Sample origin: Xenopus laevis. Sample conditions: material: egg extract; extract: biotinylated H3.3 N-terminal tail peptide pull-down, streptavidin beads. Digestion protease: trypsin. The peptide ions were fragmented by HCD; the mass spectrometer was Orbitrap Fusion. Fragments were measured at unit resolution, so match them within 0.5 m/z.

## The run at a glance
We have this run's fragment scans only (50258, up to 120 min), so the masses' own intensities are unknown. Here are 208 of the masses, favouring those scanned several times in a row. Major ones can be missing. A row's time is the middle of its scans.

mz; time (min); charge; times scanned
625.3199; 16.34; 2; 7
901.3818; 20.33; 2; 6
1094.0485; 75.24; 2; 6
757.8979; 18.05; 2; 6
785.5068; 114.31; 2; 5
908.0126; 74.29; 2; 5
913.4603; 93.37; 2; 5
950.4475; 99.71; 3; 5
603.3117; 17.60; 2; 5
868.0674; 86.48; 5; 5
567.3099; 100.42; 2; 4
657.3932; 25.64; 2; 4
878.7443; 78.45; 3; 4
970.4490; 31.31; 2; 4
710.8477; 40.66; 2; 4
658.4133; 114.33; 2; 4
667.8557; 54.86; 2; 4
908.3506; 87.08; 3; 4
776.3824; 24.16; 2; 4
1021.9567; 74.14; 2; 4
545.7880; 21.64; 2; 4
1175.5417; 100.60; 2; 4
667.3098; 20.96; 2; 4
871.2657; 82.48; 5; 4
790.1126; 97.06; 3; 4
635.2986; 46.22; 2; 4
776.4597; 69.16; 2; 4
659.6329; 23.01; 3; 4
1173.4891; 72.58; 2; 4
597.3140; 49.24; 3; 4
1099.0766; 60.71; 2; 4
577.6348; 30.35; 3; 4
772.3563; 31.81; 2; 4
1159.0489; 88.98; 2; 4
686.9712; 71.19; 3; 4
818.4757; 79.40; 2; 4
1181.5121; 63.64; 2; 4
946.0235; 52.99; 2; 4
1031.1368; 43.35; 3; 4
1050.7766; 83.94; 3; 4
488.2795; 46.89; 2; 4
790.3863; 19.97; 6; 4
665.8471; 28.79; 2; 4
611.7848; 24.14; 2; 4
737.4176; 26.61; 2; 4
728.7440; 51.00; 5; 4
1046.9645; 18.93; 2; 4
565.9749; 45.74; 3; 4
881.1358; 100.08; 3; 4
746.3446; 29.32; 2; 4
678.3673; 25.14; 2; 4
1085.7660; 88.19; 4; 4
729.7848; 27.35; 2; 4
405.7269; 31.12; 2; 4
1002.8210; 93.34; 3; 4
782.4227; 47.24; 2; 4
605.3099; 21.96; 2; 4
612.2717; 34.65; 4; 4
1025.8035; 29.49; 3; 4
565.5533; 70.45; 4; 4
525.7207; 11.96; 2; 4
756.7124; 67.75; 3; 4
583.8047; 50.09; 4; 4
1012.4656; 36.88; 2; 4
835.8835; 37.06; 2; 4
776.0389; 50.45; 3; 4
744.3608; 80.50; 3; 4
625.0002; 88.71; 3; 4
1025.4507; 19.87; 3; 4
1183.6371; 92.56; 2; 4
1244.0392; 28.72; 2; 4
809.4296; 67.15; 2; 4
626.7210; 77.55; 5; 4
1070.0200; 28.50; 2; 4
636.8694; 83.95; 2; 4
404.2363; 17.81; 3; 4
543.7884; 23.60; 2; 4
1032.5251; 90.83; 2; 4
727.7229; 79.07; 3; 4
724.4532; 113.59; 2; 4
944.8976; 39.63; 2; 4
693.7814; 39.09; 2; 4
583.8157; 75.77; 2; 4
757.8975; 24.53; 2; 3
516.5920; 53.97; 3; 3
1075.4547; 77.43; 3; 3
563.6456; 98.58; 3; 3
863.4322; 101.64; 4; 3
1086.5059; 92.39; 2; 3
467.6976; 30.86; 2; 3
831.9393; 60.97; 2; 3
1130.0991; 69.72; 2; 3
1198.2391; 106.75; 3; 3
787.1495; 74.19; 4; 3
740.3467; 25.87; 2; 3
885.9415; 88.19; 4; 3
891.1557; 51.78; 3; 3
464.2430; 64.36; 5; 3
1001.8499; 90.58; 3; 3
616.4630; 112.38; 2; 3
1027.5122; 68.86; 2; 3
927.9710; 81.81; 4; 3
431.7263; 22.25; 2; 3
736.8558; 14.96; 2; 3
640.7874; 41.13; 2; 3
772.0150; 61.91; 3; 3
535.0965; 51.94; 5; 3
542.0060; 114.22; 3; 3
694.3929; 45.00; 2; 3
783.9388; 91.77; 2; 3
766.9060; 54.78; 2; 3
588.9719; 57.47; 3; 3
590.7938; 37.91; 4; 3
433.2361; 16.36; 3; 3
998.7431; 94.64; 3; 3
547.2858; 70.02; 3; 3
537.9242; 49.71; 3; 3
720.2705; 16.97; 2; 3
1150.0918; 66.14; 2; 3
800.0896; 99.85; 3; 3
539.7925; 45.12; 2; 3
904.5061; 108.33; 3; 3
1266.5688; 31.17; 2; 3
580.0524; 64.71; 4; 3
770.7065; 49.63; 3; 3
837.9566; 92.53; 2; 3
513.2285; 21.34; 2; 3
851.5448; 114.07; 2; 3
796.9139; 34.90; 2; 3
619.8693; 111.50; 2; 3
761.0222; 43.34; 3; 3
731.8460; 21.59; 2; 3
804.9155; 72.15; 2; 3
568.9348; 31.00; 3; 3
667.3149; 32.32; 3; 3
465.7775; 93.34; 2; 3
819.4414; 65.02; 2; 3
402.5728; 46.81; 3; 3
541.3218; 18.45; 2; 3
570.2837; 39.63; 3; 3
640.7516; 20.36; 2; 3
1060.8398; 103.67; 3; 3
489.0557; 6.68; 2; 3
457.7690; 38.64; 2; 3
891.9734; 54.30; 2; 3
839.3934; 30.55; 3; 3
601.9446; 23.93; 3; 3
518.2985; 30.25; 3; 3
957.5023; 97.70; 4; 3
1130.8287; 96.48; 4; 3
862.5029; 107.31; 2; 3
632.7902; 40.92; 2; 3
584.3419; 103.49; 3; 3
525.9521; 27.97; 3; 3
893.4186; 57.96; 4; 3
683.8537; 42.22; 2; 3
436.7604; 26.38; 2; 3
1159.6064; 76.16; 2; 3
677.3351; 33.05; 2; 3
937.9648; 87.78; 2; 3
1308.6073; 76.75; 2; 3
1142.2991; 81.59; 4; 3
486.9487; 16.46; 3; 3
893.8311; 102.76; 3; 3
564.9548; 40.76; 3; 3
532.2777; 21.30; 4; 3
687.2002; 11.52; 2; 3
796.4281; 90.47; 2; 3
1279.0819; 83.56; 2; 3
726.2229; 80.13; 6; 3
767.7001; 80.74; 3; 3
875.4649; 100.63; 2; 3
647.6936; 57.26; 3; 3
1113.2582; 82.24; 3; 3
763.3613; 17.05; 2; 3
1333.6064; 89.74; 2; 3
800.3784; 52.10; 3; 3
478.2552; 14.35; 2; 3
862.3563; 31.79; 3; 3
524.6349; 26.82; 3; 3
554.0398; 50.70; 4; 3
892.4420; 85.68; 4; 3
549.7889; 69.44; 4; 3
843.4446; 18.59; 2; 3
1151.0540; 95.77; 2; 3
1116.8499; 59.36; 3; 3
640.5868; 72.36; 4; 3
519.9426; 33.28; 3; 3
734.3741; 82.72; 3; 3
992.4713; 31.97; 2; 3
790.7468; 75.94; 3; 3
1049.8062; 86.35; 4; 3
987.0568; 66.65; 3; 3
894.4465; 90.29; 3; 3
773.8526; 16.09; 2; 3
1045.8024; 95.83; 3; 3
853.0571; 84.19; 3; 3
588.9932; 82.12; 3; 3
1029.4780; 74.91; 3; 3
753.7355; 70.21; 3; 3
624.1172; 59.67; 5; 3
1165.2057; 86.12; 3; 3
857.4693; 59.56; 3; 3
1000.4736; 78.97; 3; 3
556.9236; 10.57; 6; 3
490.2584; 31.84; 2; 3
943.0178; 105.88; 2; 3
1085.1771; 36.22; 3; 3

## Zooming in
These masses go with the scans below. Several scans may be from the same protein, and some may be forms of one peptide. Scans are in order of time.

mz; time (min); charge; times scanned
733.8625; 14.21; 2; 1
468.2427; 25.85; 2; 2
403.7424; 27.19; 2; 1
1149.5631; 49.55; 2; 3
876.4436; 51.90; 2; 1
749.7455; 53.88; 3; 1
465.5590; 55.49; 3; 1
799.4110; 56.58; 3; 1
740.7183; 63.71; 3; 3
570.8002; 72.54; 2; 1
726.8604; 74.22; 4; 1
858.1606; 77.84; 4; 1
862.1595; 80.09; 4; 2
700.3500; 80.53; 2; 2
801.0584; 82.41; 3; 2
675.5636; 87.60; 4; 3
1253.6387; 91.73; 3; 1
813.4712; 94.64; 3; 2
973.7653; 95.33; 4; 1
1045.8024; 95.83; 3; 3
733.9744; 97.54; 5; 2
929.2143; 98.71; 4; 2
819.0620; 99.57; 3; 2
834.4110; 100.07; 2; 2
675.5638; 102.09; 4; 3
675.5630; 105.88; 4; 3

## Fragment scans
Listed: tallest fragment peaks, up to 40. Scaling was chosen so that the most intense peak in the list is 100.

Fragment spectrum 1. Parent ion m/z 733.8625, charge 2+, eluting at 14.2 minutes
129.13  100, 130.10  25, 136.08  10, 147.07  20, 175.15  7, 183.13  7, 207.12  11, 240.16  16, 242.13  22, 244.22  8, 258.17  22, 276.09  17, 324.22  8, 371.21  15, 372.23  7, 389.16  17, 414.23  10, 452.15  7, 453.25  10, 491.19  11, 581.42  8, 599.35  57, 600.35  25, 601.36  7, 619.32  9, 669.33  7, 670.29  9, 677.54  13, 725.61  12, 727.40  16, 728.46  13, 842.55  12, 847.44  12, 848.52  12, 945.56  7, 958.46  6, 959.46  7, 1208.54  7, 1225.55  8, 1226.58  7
Peptide: LKEC[Trioxidation]CDKPLLEK (80%); alternatively LKECC[Trioxidation]DKPLLEK (10%)
The site of the modification is ambiguous.
Explained peaks (top candidate): 129.13 is y1-H2O; 147.07 is y1; 242.13 is b2; 258.17 is y2-H2O; 276.09 is y2; 371.21 is b3; 389.16 is y3; 599.35 is y5; 600.35 is y5 isotope; 677.54 is y11++; 727.40 is y6; 842.55 is y7; 945.56 is y8; 1208.54 is y10-NH3; 1225.55 is y10; 1226.58 is y10 isotope

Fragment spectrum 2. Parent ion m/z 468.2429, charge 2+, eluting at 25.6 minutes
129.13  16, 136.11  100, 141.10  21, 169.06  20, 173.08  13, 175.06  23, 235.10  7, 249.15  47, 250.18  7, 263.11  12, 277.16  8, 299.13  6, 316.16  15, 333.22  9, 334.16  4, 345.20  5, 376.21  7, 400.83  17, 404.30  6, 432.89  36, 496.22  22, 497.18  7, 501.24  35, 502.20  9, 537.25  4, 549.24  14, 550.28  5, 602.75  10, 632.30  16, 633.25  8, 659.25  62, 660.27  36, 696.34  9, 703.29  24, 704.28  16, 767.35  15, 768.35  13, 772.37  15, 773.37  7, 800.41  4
Peptide: none found

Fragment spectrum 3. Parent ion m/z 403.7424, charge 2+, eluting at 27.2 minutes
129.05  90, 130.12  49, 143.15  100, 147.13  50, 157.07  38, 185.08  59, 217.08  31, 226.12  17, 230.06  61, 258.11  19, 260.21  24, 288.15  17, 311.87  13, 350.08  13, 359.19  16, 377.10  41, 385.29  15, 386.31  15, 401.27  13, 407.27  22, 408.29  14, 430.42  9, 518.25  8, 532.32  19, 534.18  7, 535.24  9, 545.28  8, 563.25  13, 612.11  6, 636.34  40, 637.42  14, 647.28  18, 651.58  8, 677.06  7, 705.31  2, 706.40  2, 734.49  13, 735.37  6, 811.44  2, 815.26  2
Peptide: unidentified

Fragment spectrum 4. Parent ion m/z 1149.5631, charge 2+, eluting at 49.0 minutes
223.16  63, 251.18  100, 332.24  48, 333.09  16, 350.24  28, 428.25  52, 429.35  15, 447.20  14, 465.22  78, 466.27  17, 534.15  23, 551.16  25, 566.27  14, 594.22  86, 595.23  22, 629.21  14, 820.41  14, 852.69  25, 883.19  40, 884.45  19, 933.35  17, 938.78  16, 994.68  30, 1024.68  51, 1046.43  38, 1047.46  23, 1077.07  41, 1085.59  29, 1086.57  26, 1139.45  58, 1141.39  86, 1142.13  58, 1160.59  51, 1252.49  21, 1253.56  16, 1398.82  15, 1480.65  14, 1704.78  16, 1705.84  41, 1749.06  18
Peptide: HLVDEPQNLIKQNCDQFEK (99%)
Explained peaks: 223.16 is a2; 251.18 is b2; 332.24 is b3-H2O; 350.24 is b3; 447.20 is b4-H2O; 465.22 is b4; 466.27 is b4 isotope; 534.15 is y4-NH3; 551.16 is y4; 566.27 is a5; 594.22 is b5; 595.23 is b5 isotope; 852.69 is y14++; 883.19 is y7; 933.35 is b8; 1024.68 is y17++; 1046.43 is b9; 1047.46 is b9 isotope; 1139.45 is y9; 1252.49 is y10; 1253.56 is y10 isotope; 1398.82 is b12-NH3; 1704.78 is y14

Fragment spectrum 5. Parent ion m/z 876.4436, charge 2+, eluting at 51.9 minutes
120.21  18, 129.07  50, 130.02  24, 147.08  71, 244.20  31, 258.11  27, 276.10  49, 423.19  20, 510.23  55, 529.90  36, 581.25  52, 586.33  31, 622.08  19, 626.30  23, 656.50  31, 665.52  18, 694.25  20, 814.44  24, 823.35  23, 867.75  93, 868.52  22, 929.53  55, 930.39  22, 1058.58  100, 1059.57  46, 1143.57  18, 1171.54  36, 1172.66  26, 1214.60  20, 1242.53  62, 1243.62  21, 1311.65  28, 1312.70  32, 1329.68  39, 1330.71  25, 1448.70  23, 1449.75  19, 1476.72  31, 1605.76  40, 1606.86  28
Peptide: RGEIGLTSDEIASFEK (99%)
Explained peaks: 120.21 is immonium F; 129.07 is a1; 147.08 is y1; 258.11 is y2-H2O; 276.10 is y2; 423.19 is y3; 510.23 is y4; 529.90 is b10++; 581.25 is y5; 586.33 is b11++; 622.08 is b12++; 626.30 is b6; 665.52 is b13++; 694.25 is y6; 814.44 is b8; 823.35 is y7; 867.75 is prec-H2O++; 929.53 is b9; 930.39 is b9 isotope; 1058.58 is b10; 1059.57 is b10 isotope; 1143.57 is a11; 1171.54 is b11; 1172.66 is b11 isotope; 1214.60 is a12; 1242.53 is b12; 1243.62 is b12 isotope; 1311.65 is b13-H2O; 1329.68 is b13; 1330.71 is b13 isotope; 1448.70 is a14; 1476.72 is b14; 1605.76 is b15; 1606.86 is b15 isotope

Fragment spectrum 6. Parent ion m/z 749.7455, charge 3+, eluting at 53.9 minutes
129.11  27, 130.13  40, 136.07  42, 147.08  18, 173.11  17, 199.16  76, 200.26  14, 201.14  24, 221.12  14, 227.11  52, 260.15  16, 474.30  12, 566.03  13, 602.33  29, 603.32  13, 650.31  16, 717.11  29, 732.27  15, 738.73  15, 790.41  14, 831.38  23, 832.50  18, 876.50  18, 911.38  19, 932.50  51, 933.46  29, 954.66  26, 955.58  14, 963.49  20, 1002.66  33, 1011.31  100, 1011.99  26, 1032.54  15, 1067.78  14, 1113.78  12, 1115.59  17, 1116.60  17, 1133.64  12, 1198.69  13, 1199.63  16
Peptide: ILLSSGRDSSVTVTNDGATILK (99%)
Explained peaks: 129.11 is y1-H2O; 147.08 is y1; 199.16 is a2; 227.11 is b2; 260.15 is y2; 474.30 is y4; 602.33 is y6; 603.32 is y6 isotope; 831.38 is y8; 911.38 is y18++ or b9-H2O; 932.50 is y9; 933.46 is y9 isotope; 954.66 is y19++; 1011.31 is y20++; 1067.78 is y21++; 1115.59 is b11; 1199.63 is b12-NH3

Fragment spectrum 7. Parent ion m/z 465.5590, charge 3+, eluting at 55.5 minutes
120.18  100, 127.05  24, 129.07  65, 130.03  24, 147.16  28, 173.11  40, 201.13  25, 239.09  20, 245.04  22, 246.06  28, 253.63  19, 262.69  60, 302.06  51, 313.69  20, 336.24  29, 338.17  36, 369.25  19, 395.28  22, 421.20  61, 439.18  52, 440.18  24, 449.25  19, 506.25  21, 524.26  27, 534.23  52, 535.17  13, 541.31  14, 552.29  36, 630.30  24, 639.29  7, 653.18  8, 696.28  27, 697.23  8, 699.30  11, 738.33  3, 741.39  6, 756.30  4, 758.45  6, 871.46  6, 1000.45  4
Peptide: SLHTLFGDELC[Dioxidation]K (85%); alternatively another sequence or form (15%)
Explained peaks: 120.18 is immonium F; 129.07 is y1-H2O; 147.16 is y1; 173.11 is a2; 201.13 is b2; 262.69 is y4++; 338.17 is b3; 395.28 is y3; 421.20 is b4-H2O; 439.18 is b4; 506.25 is y4-H2O; 524.26 is y4; 534.23 is b5-H2O; 535.17 is b5-H2O isotope; 552.29 is b5; 639.29 is y5; 696.28 is y6; 697.23 is y6 isotope; 699.30 is b6; 738.33 is b7-H2O; 756.30 is b7; 871.46 is b8; 1000.45 is b9

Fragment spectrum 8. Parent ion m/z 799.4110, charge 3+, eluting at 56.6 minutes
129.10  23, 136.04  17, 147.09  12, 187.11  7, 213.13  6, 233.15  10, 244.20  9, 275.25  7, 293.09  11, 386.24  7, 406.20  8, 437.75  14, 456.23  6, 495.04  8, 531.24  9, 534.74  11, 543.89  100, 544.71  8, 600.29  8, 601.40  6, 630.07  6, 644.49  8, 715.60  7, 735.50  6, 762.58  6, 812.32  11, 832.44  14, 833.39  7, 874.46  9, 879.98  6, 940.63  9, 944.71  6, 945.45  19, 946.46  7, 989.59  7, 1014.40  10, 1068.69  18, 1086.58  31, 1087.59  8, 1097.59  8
Peptide: LFTFHADIC[Trioxidation]TLPDTEKQIKK (85%); alternatively another sequence or form (15%)
Explained peaks: 129.10 is y1-H2O; 147.09 is y1; 233.15 is a2; 275.25 is y2; 437.75 is y7++; 543.89 is y9++; 600.29 is y10++; 630.07 is y16+++; 644.49 is y5; 812.32 is b14++; 832.44 is b7; 833.39 is b7 isotope; 874.46 is y7; 944.71 is y16++; 945.45 is b8; 946.46 is b8 isotope; 989.59 is y8; 1068.69 is y18++; 1086.58 is y9; 1087.59 is y9 isotope

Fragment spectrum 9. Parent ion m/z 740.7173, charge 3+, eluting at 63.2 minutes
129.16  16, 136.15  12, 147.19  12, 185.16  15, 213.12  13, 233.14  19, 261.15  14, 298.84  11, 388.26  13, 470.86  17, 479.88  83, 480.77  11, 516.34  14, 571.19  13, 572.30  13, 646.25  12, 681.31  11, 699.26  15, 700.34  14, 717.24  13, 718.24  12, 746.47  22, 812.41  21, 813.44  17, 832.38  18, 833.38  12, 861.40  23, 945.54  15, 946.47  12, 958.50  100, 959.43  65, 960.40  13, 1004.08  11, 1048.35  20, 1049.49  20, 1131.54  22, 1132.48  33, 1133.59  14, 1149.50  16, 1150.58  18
Compared with scan 8, this peptide measures about 176.08 Da lighter. Recurring here: that scan's b7, b8 and y1.
Peptide: LFTFHADICTLPDTEKQIK (99%)
Explained peaks: 129.16 is y1-H2O; 147.19 is y1; 233.14 is a2; 261.15 is b2; 388.26 is y3; 479.88 is y8++; 516.34 is y4; 646.25 is b5; 699.26 is b6-H2O; 717.24 is b6; 746.47 is y6; 832.38 is b7; 833.38 is b7 isotope; 861.40 is y7; 945.54 is b8; 958.50 is y8; 959.43 is y8 isotope; 1048.35 is b9; 1131.54 is b10-H2O; 1149.50 is b10

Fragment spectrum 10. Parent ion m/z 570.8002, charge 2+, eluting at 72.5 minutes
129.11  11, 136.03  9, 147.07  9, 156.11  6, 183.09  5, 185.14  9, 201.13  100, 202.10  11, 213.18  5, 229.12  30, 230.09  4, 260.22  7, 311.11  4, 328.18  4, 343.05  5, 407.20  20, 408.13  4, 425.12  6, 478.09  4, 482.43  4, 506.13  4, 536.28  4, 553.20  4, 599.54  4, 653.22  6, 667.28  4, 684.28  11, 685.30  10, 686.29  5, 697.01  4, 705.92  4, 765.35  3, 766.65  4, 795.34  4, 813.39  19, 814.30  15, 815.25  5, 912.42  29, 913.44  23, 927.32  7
Peptide: DIVENYFLK (99%)
Explained peaks: 129.11 is y1-H2O; 136.03 is immonium Y; 147.07 is y1; 201.13 is a2; 229.12 is b2; 260.22 is y2; 311.11 is b3-NH3; 328.18 is b3; 407.20 is y3; 408.13 is y3 isotope; 667.28 is y5-NH3; 684.28 is y5; 795.34 is y6-H2O; 813.39 is y6; 912.42 is y7

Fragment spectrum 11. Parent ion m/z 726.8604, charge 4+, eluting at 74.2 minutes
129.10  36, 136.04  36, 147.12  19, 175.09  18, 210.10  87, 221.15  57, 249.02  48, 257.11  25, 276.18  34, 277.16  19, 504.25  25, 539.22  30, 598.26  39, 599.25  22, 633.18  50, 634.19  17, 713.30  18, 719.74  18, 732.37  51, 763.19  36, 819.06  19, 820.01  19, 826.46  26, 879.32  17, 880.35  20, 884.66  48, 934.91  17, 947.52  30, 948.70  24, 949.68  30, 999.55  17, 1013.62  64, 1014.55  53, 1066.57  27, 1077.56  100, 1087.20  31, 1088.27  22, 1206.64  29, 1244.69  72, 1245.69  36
Peptide: NLQRLEELEERDLEEEFVEQTQK (90%)
Explained peaks: 129.10 is y1-H2O; 147.12 is y1; 210.10 is b2-H2O; 257.11 is y2-H2O or b4++; 504.25 is y4; 633.18 is y5; 634.19 is y5 isotope; 732.37 is y6; 763.19 is b12++; 879.32 is y7; 884.66 is b14++; 1013.62 is b16++; 1087.20 is b17++

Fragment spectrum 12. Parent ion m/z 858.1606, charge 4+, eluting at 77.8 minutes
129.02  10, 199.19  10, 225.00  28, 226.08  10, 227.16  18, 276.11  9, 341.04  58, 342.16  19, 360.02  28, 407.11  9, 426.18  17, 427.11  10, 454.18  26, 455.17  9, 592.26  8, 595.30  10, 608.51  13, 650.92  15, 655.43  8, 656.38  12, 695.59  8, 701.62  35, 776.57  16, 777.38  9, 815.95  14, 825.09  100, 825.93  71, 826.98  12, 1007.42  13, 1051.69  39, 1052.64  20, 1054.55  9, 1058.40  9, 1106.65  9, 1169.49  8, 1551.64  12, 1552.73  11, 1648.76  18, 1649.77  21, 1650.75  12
Peptide: SHC[Dioxidation]IAEVEKDAIPENLPPLTADFAEDKDVCK (40%); alternatively another sequence or form (60%)
Explained peaks: 129.02 is y1-H2O; 225.00 is b2; 360.02 is b3; 454.18 is y8++; 592.26 is y5; 608.51 is b11++; 701.62 is y19+++; 776.57 is y14++; 815.95 is y15-H2O++; 825.09 is y15++; 1051.69 is y19++; 1054.55 is y9; 1169.49 is y10; 1551.64 is y14; 1552.73 is y14 isotope; 1648.76 is y15; 1649.77 is y15 isotope

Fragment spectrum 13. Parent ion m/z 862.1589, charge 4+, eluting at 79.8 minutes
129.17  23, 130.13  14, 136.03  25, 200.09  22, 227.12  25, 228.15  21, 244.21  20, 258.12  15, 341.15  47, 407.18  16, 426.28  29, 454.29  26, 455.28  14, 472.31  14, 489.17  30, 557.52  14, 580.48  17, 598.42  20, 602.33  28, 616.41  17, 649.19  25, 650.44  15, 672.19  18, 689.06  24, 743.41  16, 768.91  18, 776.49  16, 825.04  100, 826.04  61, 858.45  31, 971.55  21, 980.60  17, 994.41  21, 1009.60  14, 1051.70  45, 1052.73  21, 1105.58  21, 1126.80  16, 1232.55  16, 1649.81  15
Peptide: SHC[Trioxidation]IAEVEKDAIPENLPPLTADFAEDKDVCK (35%); alternatively another sequence or form (65%)
Explained peaks: 129.17 is y1-H2O; 454.29 is y8++; 489.17 is b4; 616.41 is b11++; 689.06 is b6; 776.49 is y14++; 825.04 is y15++; 1051.70 is y19++

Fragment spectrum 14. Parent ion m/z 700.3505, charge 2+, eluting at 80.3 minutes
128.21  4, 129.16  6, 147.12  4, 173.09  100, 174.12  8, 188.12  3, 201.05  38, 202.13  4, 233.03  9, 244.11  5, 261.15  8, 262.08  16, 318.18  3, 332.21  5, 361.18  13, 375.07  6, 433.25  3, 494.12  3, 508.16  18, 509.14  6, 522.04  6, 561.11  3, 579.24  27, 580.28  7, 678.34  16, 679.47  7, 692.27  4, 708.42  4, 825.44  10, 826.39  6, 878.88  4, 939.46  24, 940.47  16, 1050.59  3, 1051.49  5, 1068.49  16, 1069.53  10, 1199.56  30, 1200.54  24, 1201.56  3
Peptide: TVMENFVAFVDK (99%)
Explained peaks: 129.16 is y1-H2O; 147.12 is y1; 173.09 is a2; 201.05 is b2; 244.11 is y2-H2O; 262.08 is y2; 332.21 is b3; 361.18 is y3; 433.25 is a4; 508.16 is y4; 509.14 is y4 isotope; 579.24 is y5; 580.28 is y5 isotope; 678.34 is y6; 679.47 is y6 isotope; 825.44 is y7; 826.39 is y7 isotope; 939.46 is y8; 940.47 is y8 isotope; 1050.59 is y9-H2O; 1051.49 is y9-NH3; 1068.49 is y9; 1069.53 is y9 isotope; 1199.56 is y10; 1200.54 is y10 isotope

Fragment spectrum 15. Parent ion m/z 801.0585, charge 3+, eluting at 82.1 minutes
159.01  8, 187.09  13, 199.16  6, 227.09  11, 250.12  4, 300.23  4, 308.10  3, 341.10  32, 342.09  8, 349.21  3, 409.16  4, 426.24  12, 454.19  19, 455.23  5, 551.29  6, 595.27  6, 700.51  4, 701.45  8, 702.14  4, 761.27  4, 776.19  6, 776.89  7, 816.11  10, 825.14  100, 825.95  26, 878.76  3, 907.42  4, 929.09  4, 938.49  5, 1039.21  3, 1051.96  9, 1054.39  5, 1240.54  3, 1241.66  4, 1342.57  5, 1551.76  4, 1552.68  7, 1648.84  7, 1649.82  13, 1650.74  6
Peptide: DAIPENLPPLTADFAEDKDVCK (90%)
Explained peaks: 159.01 is a2; 187.09 is b2; 199.16 is b4++; 250.12 is y2; 300.23 is b3; 349.21 is y3; 454.19 is y8++; 701.45 is y19+++; 776.19 is y14++; 816.11 is y15-H2O++; 825.14 is y15++; 907.42 is y8; 938.49 is y17++; 1051.96 is y19++; 1054.39 is y9; 1240.54 is y11; 1551.76 is y14; 1648.84 is y15

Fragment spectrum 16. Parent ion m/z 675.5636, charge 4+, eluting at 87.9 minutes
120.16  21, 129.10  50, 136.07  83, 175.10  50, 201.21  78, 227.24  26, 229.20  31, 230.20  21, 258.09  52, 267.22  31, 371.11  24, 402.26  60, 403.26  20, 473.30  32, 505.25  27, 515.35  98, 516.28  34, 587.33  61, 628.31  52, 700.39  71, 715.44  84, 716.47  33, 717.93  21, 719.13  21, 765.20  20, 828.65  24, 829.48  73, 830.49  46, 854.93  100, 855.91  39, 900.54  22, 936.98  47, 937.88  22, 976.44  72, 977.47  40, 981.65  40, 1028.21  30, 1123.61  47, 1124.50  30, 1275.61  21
Peptide: CCTKPE[Dehydrated]SERM[Oxidation]PCTEDYLSLILNR (10%); alternatively CCTKPESERM[Oxidation]PCT[Dehydrated]EDYLSLILNR (10%); alternatively CCTKPESERM[Oxidation]PCTED[Dehydrated]YLSLILNR (5%); alternatively CCTKPES[Dehydrated]ERM[Oxidation]PCTEDYLSLILNR (5%); alternatively another sequence or form (70%)
The site of the modification is ambiguous.
Explained peaks (top candidate): 136.07 is immonium Y; 175.10 is y1; 267.22 is b5++; 402.26 is y3; 403.26 is y3 isotope; 505.25 is a5; 515.35 is y4; 516.28 is y4 isotope; 628.31 is y5; 715.44 is y6; 716.47 is y6 isotope; 828.65 is y7; 854.93 is b15++; 1028.21 is y17++ or b18-NH3++

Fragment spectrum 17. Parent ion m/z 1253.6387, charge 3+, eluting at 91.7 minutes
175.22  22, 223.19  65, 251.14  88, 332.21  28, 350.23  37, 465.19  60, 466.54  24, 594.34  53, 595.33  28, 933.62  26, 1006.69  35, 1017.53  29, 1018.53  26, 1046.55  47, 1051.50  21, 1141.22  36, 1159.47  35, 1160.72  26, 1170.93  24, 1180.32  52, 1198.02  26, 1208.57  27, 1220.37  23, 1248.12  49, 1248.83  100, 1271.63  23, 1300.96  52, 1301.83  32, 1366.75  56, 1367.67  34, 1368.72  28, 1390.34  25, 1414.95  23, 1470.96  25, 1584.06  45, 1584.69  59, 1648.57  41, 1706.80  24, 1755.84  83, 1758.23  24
Compared with scan 4, the neutral mass is about 1460.78 Da heavier. The peaks in common include scan 4's b2, b3, b4, b5 and b9.
Peptide: HLVDEPQNLIKQNCDQFEKLGEYGFQNALIVR (90%)
Explained peaks: 175.22 is y1; 223.19 is a2; 251.14 is b2; 332.21 is b3-H2O; 350.23 is b3; 465.19 is b4; 594.34 is b5; 933.62 is y16-H2O++ or b8; 1006.69 is y17++; 1017.53 is y9; 1046.55 is b9; 1159.47 is b10; 1300.96 is y22++; 1366.75 is y12; 1367.67 is y12 isotope; 1470.96 is y25++

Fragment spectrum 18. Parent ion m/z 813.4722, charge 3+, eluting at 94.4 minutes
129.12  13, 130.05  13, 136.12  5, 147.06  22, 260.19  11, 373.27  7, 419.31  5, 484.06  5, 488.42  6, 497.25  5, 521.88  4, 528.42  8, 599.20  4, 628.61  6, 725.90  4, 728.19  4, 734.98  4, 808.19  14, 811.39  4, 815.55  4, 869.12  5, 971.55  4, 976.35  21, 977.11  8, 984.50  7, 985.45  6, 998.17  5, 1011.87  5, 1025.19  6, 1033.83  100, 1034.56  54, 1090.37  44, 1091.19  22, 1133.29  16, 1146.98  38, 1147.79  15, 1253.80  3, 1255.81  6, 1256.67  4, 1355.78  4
Peptide: RQVLLSASEAAEVILRVDDIIK (90%)
Explained peaks: 129.12 is a1 or y1-H2O; 147.06 is y1; 260.19 is y2; 373.27 is y3; 488.42 is y4; 497.25 is b4; 528.42 is b10++; 628.61 is b12++; 728.19 is y13++; 869.12 is b16++; 976.35 is b18++; 984.50 is b9; 1033.83 is b19++; 1090.37 is b20++; 1146.98 is b21++; 1255.81 is b12; 1256.67 is b12 isotope

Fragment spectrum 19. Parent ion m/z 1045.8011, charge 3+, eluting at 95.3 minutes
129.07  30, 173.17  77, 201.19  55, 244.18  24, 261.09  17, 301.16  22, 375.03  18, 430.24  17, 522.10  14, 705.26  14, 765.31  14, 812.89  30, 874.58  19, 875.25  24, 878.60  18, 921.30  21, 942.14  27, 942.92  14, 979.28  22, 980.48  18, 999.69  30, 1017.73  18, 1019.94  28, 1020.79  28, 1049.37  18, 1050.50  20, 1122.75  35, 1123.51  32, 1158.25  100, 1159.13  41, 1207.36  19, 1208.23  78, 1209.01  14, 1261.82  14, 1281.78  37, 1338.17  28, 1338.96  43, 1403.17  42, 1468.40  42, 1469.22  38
Peptide: TVM[Oxidation]E[Dehydrated]NFVAFVDKCCAADDKEACFAVEGPK (75%); alternatively T[Dehydrated]VM[Oxidation]ENFVAFVDKCCAADDKEACFAVEGPK (10%)
The site of the modification is ambiguous.
Explained peaks (top candidate): 129.07 is y1-H2O; 173.17 is a2; 201.19 is b2; 244.18 is y2; 301.16 is y3; 430.24 is y4; 979.28 is b18++ or y27+++; 1050.50 is y10; 1208.23 is y23++; 1281.78 is y24++; 1338.96 is y25++; 1468.40 is y27++

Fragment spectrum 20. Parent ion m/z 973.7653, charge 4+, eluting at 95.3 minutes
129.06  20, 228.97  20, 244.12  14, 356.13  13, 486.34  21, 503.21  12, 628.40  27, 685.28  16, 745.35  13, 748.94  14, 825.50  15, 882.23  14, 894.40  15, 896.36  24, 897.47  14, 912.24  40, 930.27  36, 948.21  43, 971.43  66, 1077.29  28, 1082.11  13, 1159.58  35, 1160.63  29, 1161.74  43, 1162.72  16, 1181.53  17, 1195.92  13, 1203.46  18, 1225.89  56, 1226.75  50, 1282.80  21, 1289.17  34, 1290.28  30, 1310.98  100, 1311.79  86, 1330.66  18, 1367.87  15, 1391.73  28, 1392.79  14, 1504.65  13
Peptide: AGPHKEIYPYVIQELRPTLDELGISTPEELGLDKA (90%)
Explained peaks: 129.06 is b2; 486.34 is y9++ or y5-NH3; 503.21 is y5; 628.40 is b11++; 685.28 is b12++; 745.35 is y7; 748.94 is b13++; 896.36 is b8; 897.47 is b8 isotope; 912.24 is b24+++; 948.21 is b16++; 971.43 is y9; 1077.29 is y20++; 1159.58 is y11; 1160.63 is y11 isotope; 1225.89 is b21++ or b33+++; 1310.98 is b23++

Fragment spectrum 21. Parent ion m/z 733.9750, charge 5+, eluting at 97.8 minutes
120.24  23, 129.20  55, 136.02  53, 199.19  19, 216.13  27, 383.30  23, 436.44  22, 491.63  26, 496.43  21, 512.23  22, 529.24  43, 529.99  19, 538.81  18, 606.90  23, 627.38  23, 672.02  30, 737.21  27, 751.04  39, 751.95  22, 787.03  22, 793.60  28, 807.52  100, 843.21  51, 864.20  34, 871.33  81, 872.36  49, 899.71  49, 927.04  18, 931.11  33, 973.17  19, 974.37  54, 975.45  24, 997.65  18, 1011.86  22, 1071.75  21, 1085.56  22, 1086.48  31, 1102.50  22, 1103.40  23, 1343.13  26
Peptide: FKDLGEEHFKGLVLIAFSQYLQQCPFDEHVK (90%)
Explained peaks: 136.02 is immonium Y; 383.30 is y3; 436.44 is y7++; 512.23 is y4; 627.38 is y5; 751.04 is b13++; 793.60 is y20+++; 807.52 is b14++; 864.20 is b15++; 871.33 is y7; 872.36 is y7 isotope; 899.71 is b16++; 973.17 is b17++; 974.37 is y8; 975.45 is y8 isotope; 1071.75 is b19-H2O++; 1085.56 is b9-H2O or y9-NH3; 1102.50 is y9; 1103.40 is b9

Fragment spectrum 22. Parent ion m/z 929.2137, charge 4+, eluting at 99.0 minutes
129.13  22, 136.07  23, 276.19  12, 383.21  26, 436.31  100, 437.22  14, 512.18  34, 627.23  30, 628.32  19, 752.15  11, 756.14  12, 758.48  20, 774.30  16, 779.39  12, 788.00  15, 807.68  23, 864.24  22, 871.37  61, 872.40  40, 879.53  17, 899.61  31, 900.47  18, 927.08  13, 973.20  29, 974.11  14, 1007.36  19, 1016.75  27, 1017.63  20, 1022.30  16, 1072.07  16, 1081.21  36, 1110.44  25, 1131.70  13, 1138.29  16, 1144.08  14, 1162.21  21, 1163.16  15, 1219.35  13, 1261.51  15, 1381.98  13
Peptide: FKDLGEEHFKGLVLIAFSQYLQQC[Trioxidation]PFDEHVK (40%); alternatively another sequence or form (60%)
Explained peaks: 129.13 is y1-H2O; 136.07 is immonium Y; 276.19 is b2; 383.21 is y3; 436.31 is y7++; 512.18 is y4; 627.23 is y5; 774.30 is y6; 807.68 is b14++; 864.24 is b15++; 871.37 is y7; 872.40 is y7 isotope; 899.61 is b16++; 973.20 is b17++; 1016.75 is b18++; 1022.30 is y8; 1072.07 is b19-NH3++ or b19-H2O++; 1162.21 is b20++; 1261.51 is y10-NH3

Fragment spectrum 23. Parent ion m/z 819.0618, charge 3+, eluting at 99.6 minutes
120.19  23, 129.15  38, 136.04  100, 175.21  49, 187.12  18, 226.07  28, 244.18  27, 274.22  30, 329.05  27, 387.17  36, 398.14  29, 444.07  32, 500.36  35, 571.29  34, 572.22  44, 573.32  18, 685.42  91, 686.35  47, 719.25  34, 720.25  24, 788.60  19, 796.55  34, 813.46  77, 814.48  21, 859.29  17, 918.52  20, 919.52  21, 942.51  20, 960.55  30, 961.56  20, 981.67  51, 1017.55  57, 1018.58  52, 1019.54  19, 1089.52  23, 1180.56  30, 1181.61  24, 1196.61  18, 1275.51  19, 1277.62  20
Peptide: [Gln->pyro-Glu]-QNCDQFEKLGEYGFQNALIVR (99%)
Explained peaks: 120.19 is immonium F; 136.04 is immonium Y; 175.21 is y1; 226.07 is b2; 274.22 is y2; 329.05 is b3; 387.17 is y3; 444.07 is b4; 500.36 is y4; 571.29 is y5; 572.22 is b5; 573.32 is b5 isotope; 685.42 is y6; 686.35 is y6 isotope; 719.25 is b6; 813.46 is y7; 814.48 is y7 isotope; 942.51 is y16++ or y8-H2O; 960.55 is y8; 961.56 is y8 isotope; 1017.55 is y9; 1089.52 is b9; 1180.56 is y10; 1181.61 is y10 isotope; 1275.51 is b11

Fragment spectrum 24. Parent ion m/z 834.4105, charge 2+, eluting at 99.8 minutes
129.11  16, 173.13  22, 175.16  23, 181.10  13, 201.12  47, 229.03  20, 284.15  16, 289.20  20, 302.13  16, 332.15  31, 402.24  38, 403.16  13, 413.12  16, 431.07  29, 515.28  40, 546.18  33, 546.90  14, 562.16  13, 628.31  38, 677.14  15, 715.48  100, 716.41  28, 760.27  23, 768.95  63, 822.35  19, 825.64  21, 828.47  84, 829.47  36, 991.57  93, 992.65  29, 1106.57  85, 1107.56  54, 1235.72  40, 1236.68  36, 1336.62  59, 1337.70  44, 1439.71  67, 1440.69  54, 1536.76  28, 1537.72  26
Peptide: MPCTEDYLSLILNR (99%)
Explained peaks: 175.16 is y1; 201.12 is a2; 229.03 is b2; 289.20 is y2; 332.15 is b3; 402.24 is y3; 403.16 is y3 isotope; 515.28 is y4; 562.16 is b5; 628.31 is y5; 677.14 is b6; 715.48 is y6; 716.41 is y6 isotope; 768.95 is y13++; 822.35 is b7-H2O; 825.64 is prec-H2O++; 828.47 is y7; 829.47 is y7 isotope; 991.57 is y8; 992.65 is y8 isotope; 1106.57 is y9; 1107.56 is y9 isotope; 1235.72 is y10; 1236.68 is y10 isotope; 1336.62 is y11; 1337.70 is y11 isotope; 1439.71 is y12; 1440.69 is y12 isotope; 1536.76 is y13; 1537.72 is y13 isotope

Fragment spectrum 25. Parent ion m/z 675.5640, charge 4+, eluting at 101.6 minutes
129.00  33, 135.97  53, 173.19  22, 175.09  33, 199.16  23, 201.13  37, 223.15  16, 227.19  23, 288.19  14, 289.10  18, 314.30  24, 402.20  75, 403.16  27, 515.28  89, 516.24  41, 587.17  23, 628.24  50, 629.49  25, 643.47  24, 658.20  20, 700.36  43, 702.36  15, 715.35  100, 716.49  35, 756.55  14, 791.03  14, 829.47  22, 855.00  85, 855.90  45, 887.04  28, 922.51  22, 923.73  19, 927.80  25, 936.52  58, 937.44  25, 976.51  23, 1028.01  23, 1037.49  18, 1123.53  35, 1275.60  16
Peptide: CCTKPESERM[Oxidation]PCT[Dehydrated]EDYLSLILNR (5%); alternatively CCTKPESERM[Oxidation]PCTED[Dehydrated]YLSLILNR (5%); alternatively CCT[Dehydrated]KPESERM[Oxidation]PCTEDYLSLILNR (5%); alternatively CCTKPE[Dehydrated]SERM[Oxidation]PCTEDYLSLILNR (5%); alternatively another sequence or form (80%)
The site of the modification is ambiguous.
Explained peaks (top candidate): 135.97 is immonium Y; 175.09 is y1; 289.10 is y2; 402.20 is y3; 403.16 is y3 isotope; 515.28 is y4; 516.24 is y4 isotope; 628.24 is y5; 702.36 is y12-H2O++; 715.35 is y6; 716.49 is y6 isotope; 855.00 is b15++; 927.80 is b16-NH3++ or b16-H2O++; 936.52 is b16++; 1123.53 is y19-H2O++

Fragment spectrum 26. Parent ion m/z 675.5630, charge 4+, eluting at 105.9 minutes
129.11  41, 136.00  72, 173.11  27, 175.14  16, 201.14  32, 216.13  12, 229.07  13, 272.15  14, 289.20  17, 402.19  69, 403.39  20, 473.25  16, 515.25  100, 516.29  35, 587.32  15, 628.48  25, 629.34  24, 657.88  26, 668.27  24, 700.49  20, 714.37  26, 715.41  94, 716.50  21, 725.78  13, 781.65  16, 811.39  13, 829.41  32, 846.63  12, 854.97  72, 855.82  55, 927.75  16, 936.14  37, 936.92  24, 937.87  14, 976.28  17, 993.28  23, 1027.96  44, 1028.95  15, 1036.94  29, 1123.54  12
Peptide: CCT[Dehydrated]KPESERM[Oxidation]PCTEDYLSLILNR (10%); alternatively CCTKPESERM[Oxidation]PCT[Dehydrated]EDYLSLILNR (5%); alternatively CCTKPE[Dehydrated]SERM[Oxidation]PCTEDYLSLILNR (5%); alternatively CCTKPES[Dehydrated]ERM[Oxidation]PCTEDYLSLILNR (5%); alternatively another sequence or form (75%)
The site of the modification is ambiguous.
Explained peaks (top candidate): 136.00 is immonium Y; 175.14 is y1; 272.15 is y2-NH3; 289.20 is y2; 402.19 is y3; 515.25 is b5 or y4; 628.48 is y5; 715.41 is y6; 716.50 is y6 isotope; 854.97 is b15++; 936.14 is b16++; 993.28 is b17++

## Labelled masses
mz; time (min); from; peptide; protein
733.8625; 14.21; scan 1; LKEC[Trioxidation]CDKPLLEK (site uncertain); ALB of Bos taurus, a contaminant
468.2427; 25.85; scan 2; unknown; -
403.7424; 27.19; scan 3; unknown; -
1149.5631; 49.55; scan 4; HLVDEPQNLIKQNCDQFEK; ALB of Bos taurus, a contaminant
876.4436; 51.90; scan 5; RGEIGLTSDEIASFEK; NF-kappa-B-activating protein C-terminal domain-containing protein (A0A974H7C6)
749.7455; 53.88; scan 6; ILLSSGRDSSVTVTNDGATILK; a variant or close relative of cct2.S
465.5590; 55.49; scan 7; SLHTLFGDELC[Dioxidation]K; ALB of Bos taurus, a contaminant
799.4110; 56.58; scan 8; LFTFHADIC[Trioxidation]TLPDTEKQIKK; ALB of Bos taurus, a contaminant
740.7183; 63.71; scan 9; LFTFHADICTLPDTEKQIK; ALB of Bos taurus, a contaminant
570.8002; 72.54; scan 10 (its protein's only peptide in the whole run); DIVENYFLK; trim28.L (rests on one peptide)
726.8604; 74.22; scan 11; NLQRLEELEERDLEEEFVEQTQK; GB1/RHD3-type G domain-containing protein (Q6DCG7)
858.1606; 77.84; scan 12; SHC[Dioxidation]IAEVEKDAIPENLPPLTADFAEDKDVCK (only a guess); ALB of Bos taurus, a contaminant, if the peptide is right
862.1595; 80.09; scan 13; SHC[Trioxidation]IAEVEKDAIPENLPPLTADFAEDKDVCK (only a guess); ALB of Bos taurus, a contaminant, if the peptide is right
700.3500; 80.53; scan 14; TVMENFVAFVDK; ALB of Bos taurus, a contaminant
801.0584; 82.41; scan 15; DAIPENLPPLTADFAEDKDVCK; ALB of Bos taurus, a contaminant
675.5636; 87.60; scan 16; CCTKPE[Dehydrated]SERM[Oxidation]PCTEDYLSLILNR (only a guess); ALB of Bos taurus, a contaminant, if the peptide is right
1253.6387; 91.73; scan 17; HLVDEPQNLIKQNCDQFEKLGEYGFQNALIVR; ALB of Bos taurus, a contaminant
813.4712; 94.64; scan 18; RQVLLSASEAAEVILRVDDIIK; cct2.S
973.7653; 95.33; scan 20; AGPHKEIYPYVIQELRPTLDELGISTPEELGLDKA; Cytochrome c oxidase subunit 5A, mitochondrial (A0A974DED0)
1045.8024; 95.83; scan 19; TVM[Oxidation]E[Dehydrated]NFVAFVDKCCAADDKEACFAVEGPK (site uncertain); ALB of Bos taurus, a contaminant
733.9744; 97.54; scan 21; FKDLGEEHFKGLVLIAFSQYLQQCPFDEHVK; ALB of Bos taurus, a contaminant
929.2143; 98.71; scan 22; FKDLGEEHFKGLVLIAFSQYLQQC[Trioxidation]PFDEHVK (only a guess); ALB of Bos taurus, a contaminant, if the peptide is right
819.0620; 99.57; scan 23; [Gln->pyro-Glu]-QNCDQFEKLGEYGFQNALIVR; ALB of Bos taurus, a contaminant
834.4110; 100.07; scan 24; MPCTEDYLSLILNR; ALB of Bos taurus, a contaminant
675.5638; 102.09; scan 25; CCTKPESERM[Oxidation]PCT[Dehydrated]EDYLSLILNR (only a guess); ALB of Bos taurus, a contaminant, if the peptide is right
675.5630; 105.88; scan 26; CCT[Dehydrated]KPESERM[Oxidation]PCTEDYLSLILNR (only a guess); ALB of Bos taurus, a contaminant, if the peptide is right

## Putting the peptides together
- Scans 1, 4, 7, 8, 9, 14, 15, 17, 19, 21, 23 and 24: 12 peptides of Albumin (ALB, P02769, Bos taurus), a common contaminant. These scans cover residues 35-65, 89-100, 298-309, 319-340, 402-433, 469-482, 529-548 and 569-597 of its 607 residues. Scans 12, 13, 16, 22, 25 and 26 may belong here too.
- Scans 6 and 18: 2 peptides of T-complex protein 1 subunit beta (cct2.S, Q8AVB7) or of its close relatives.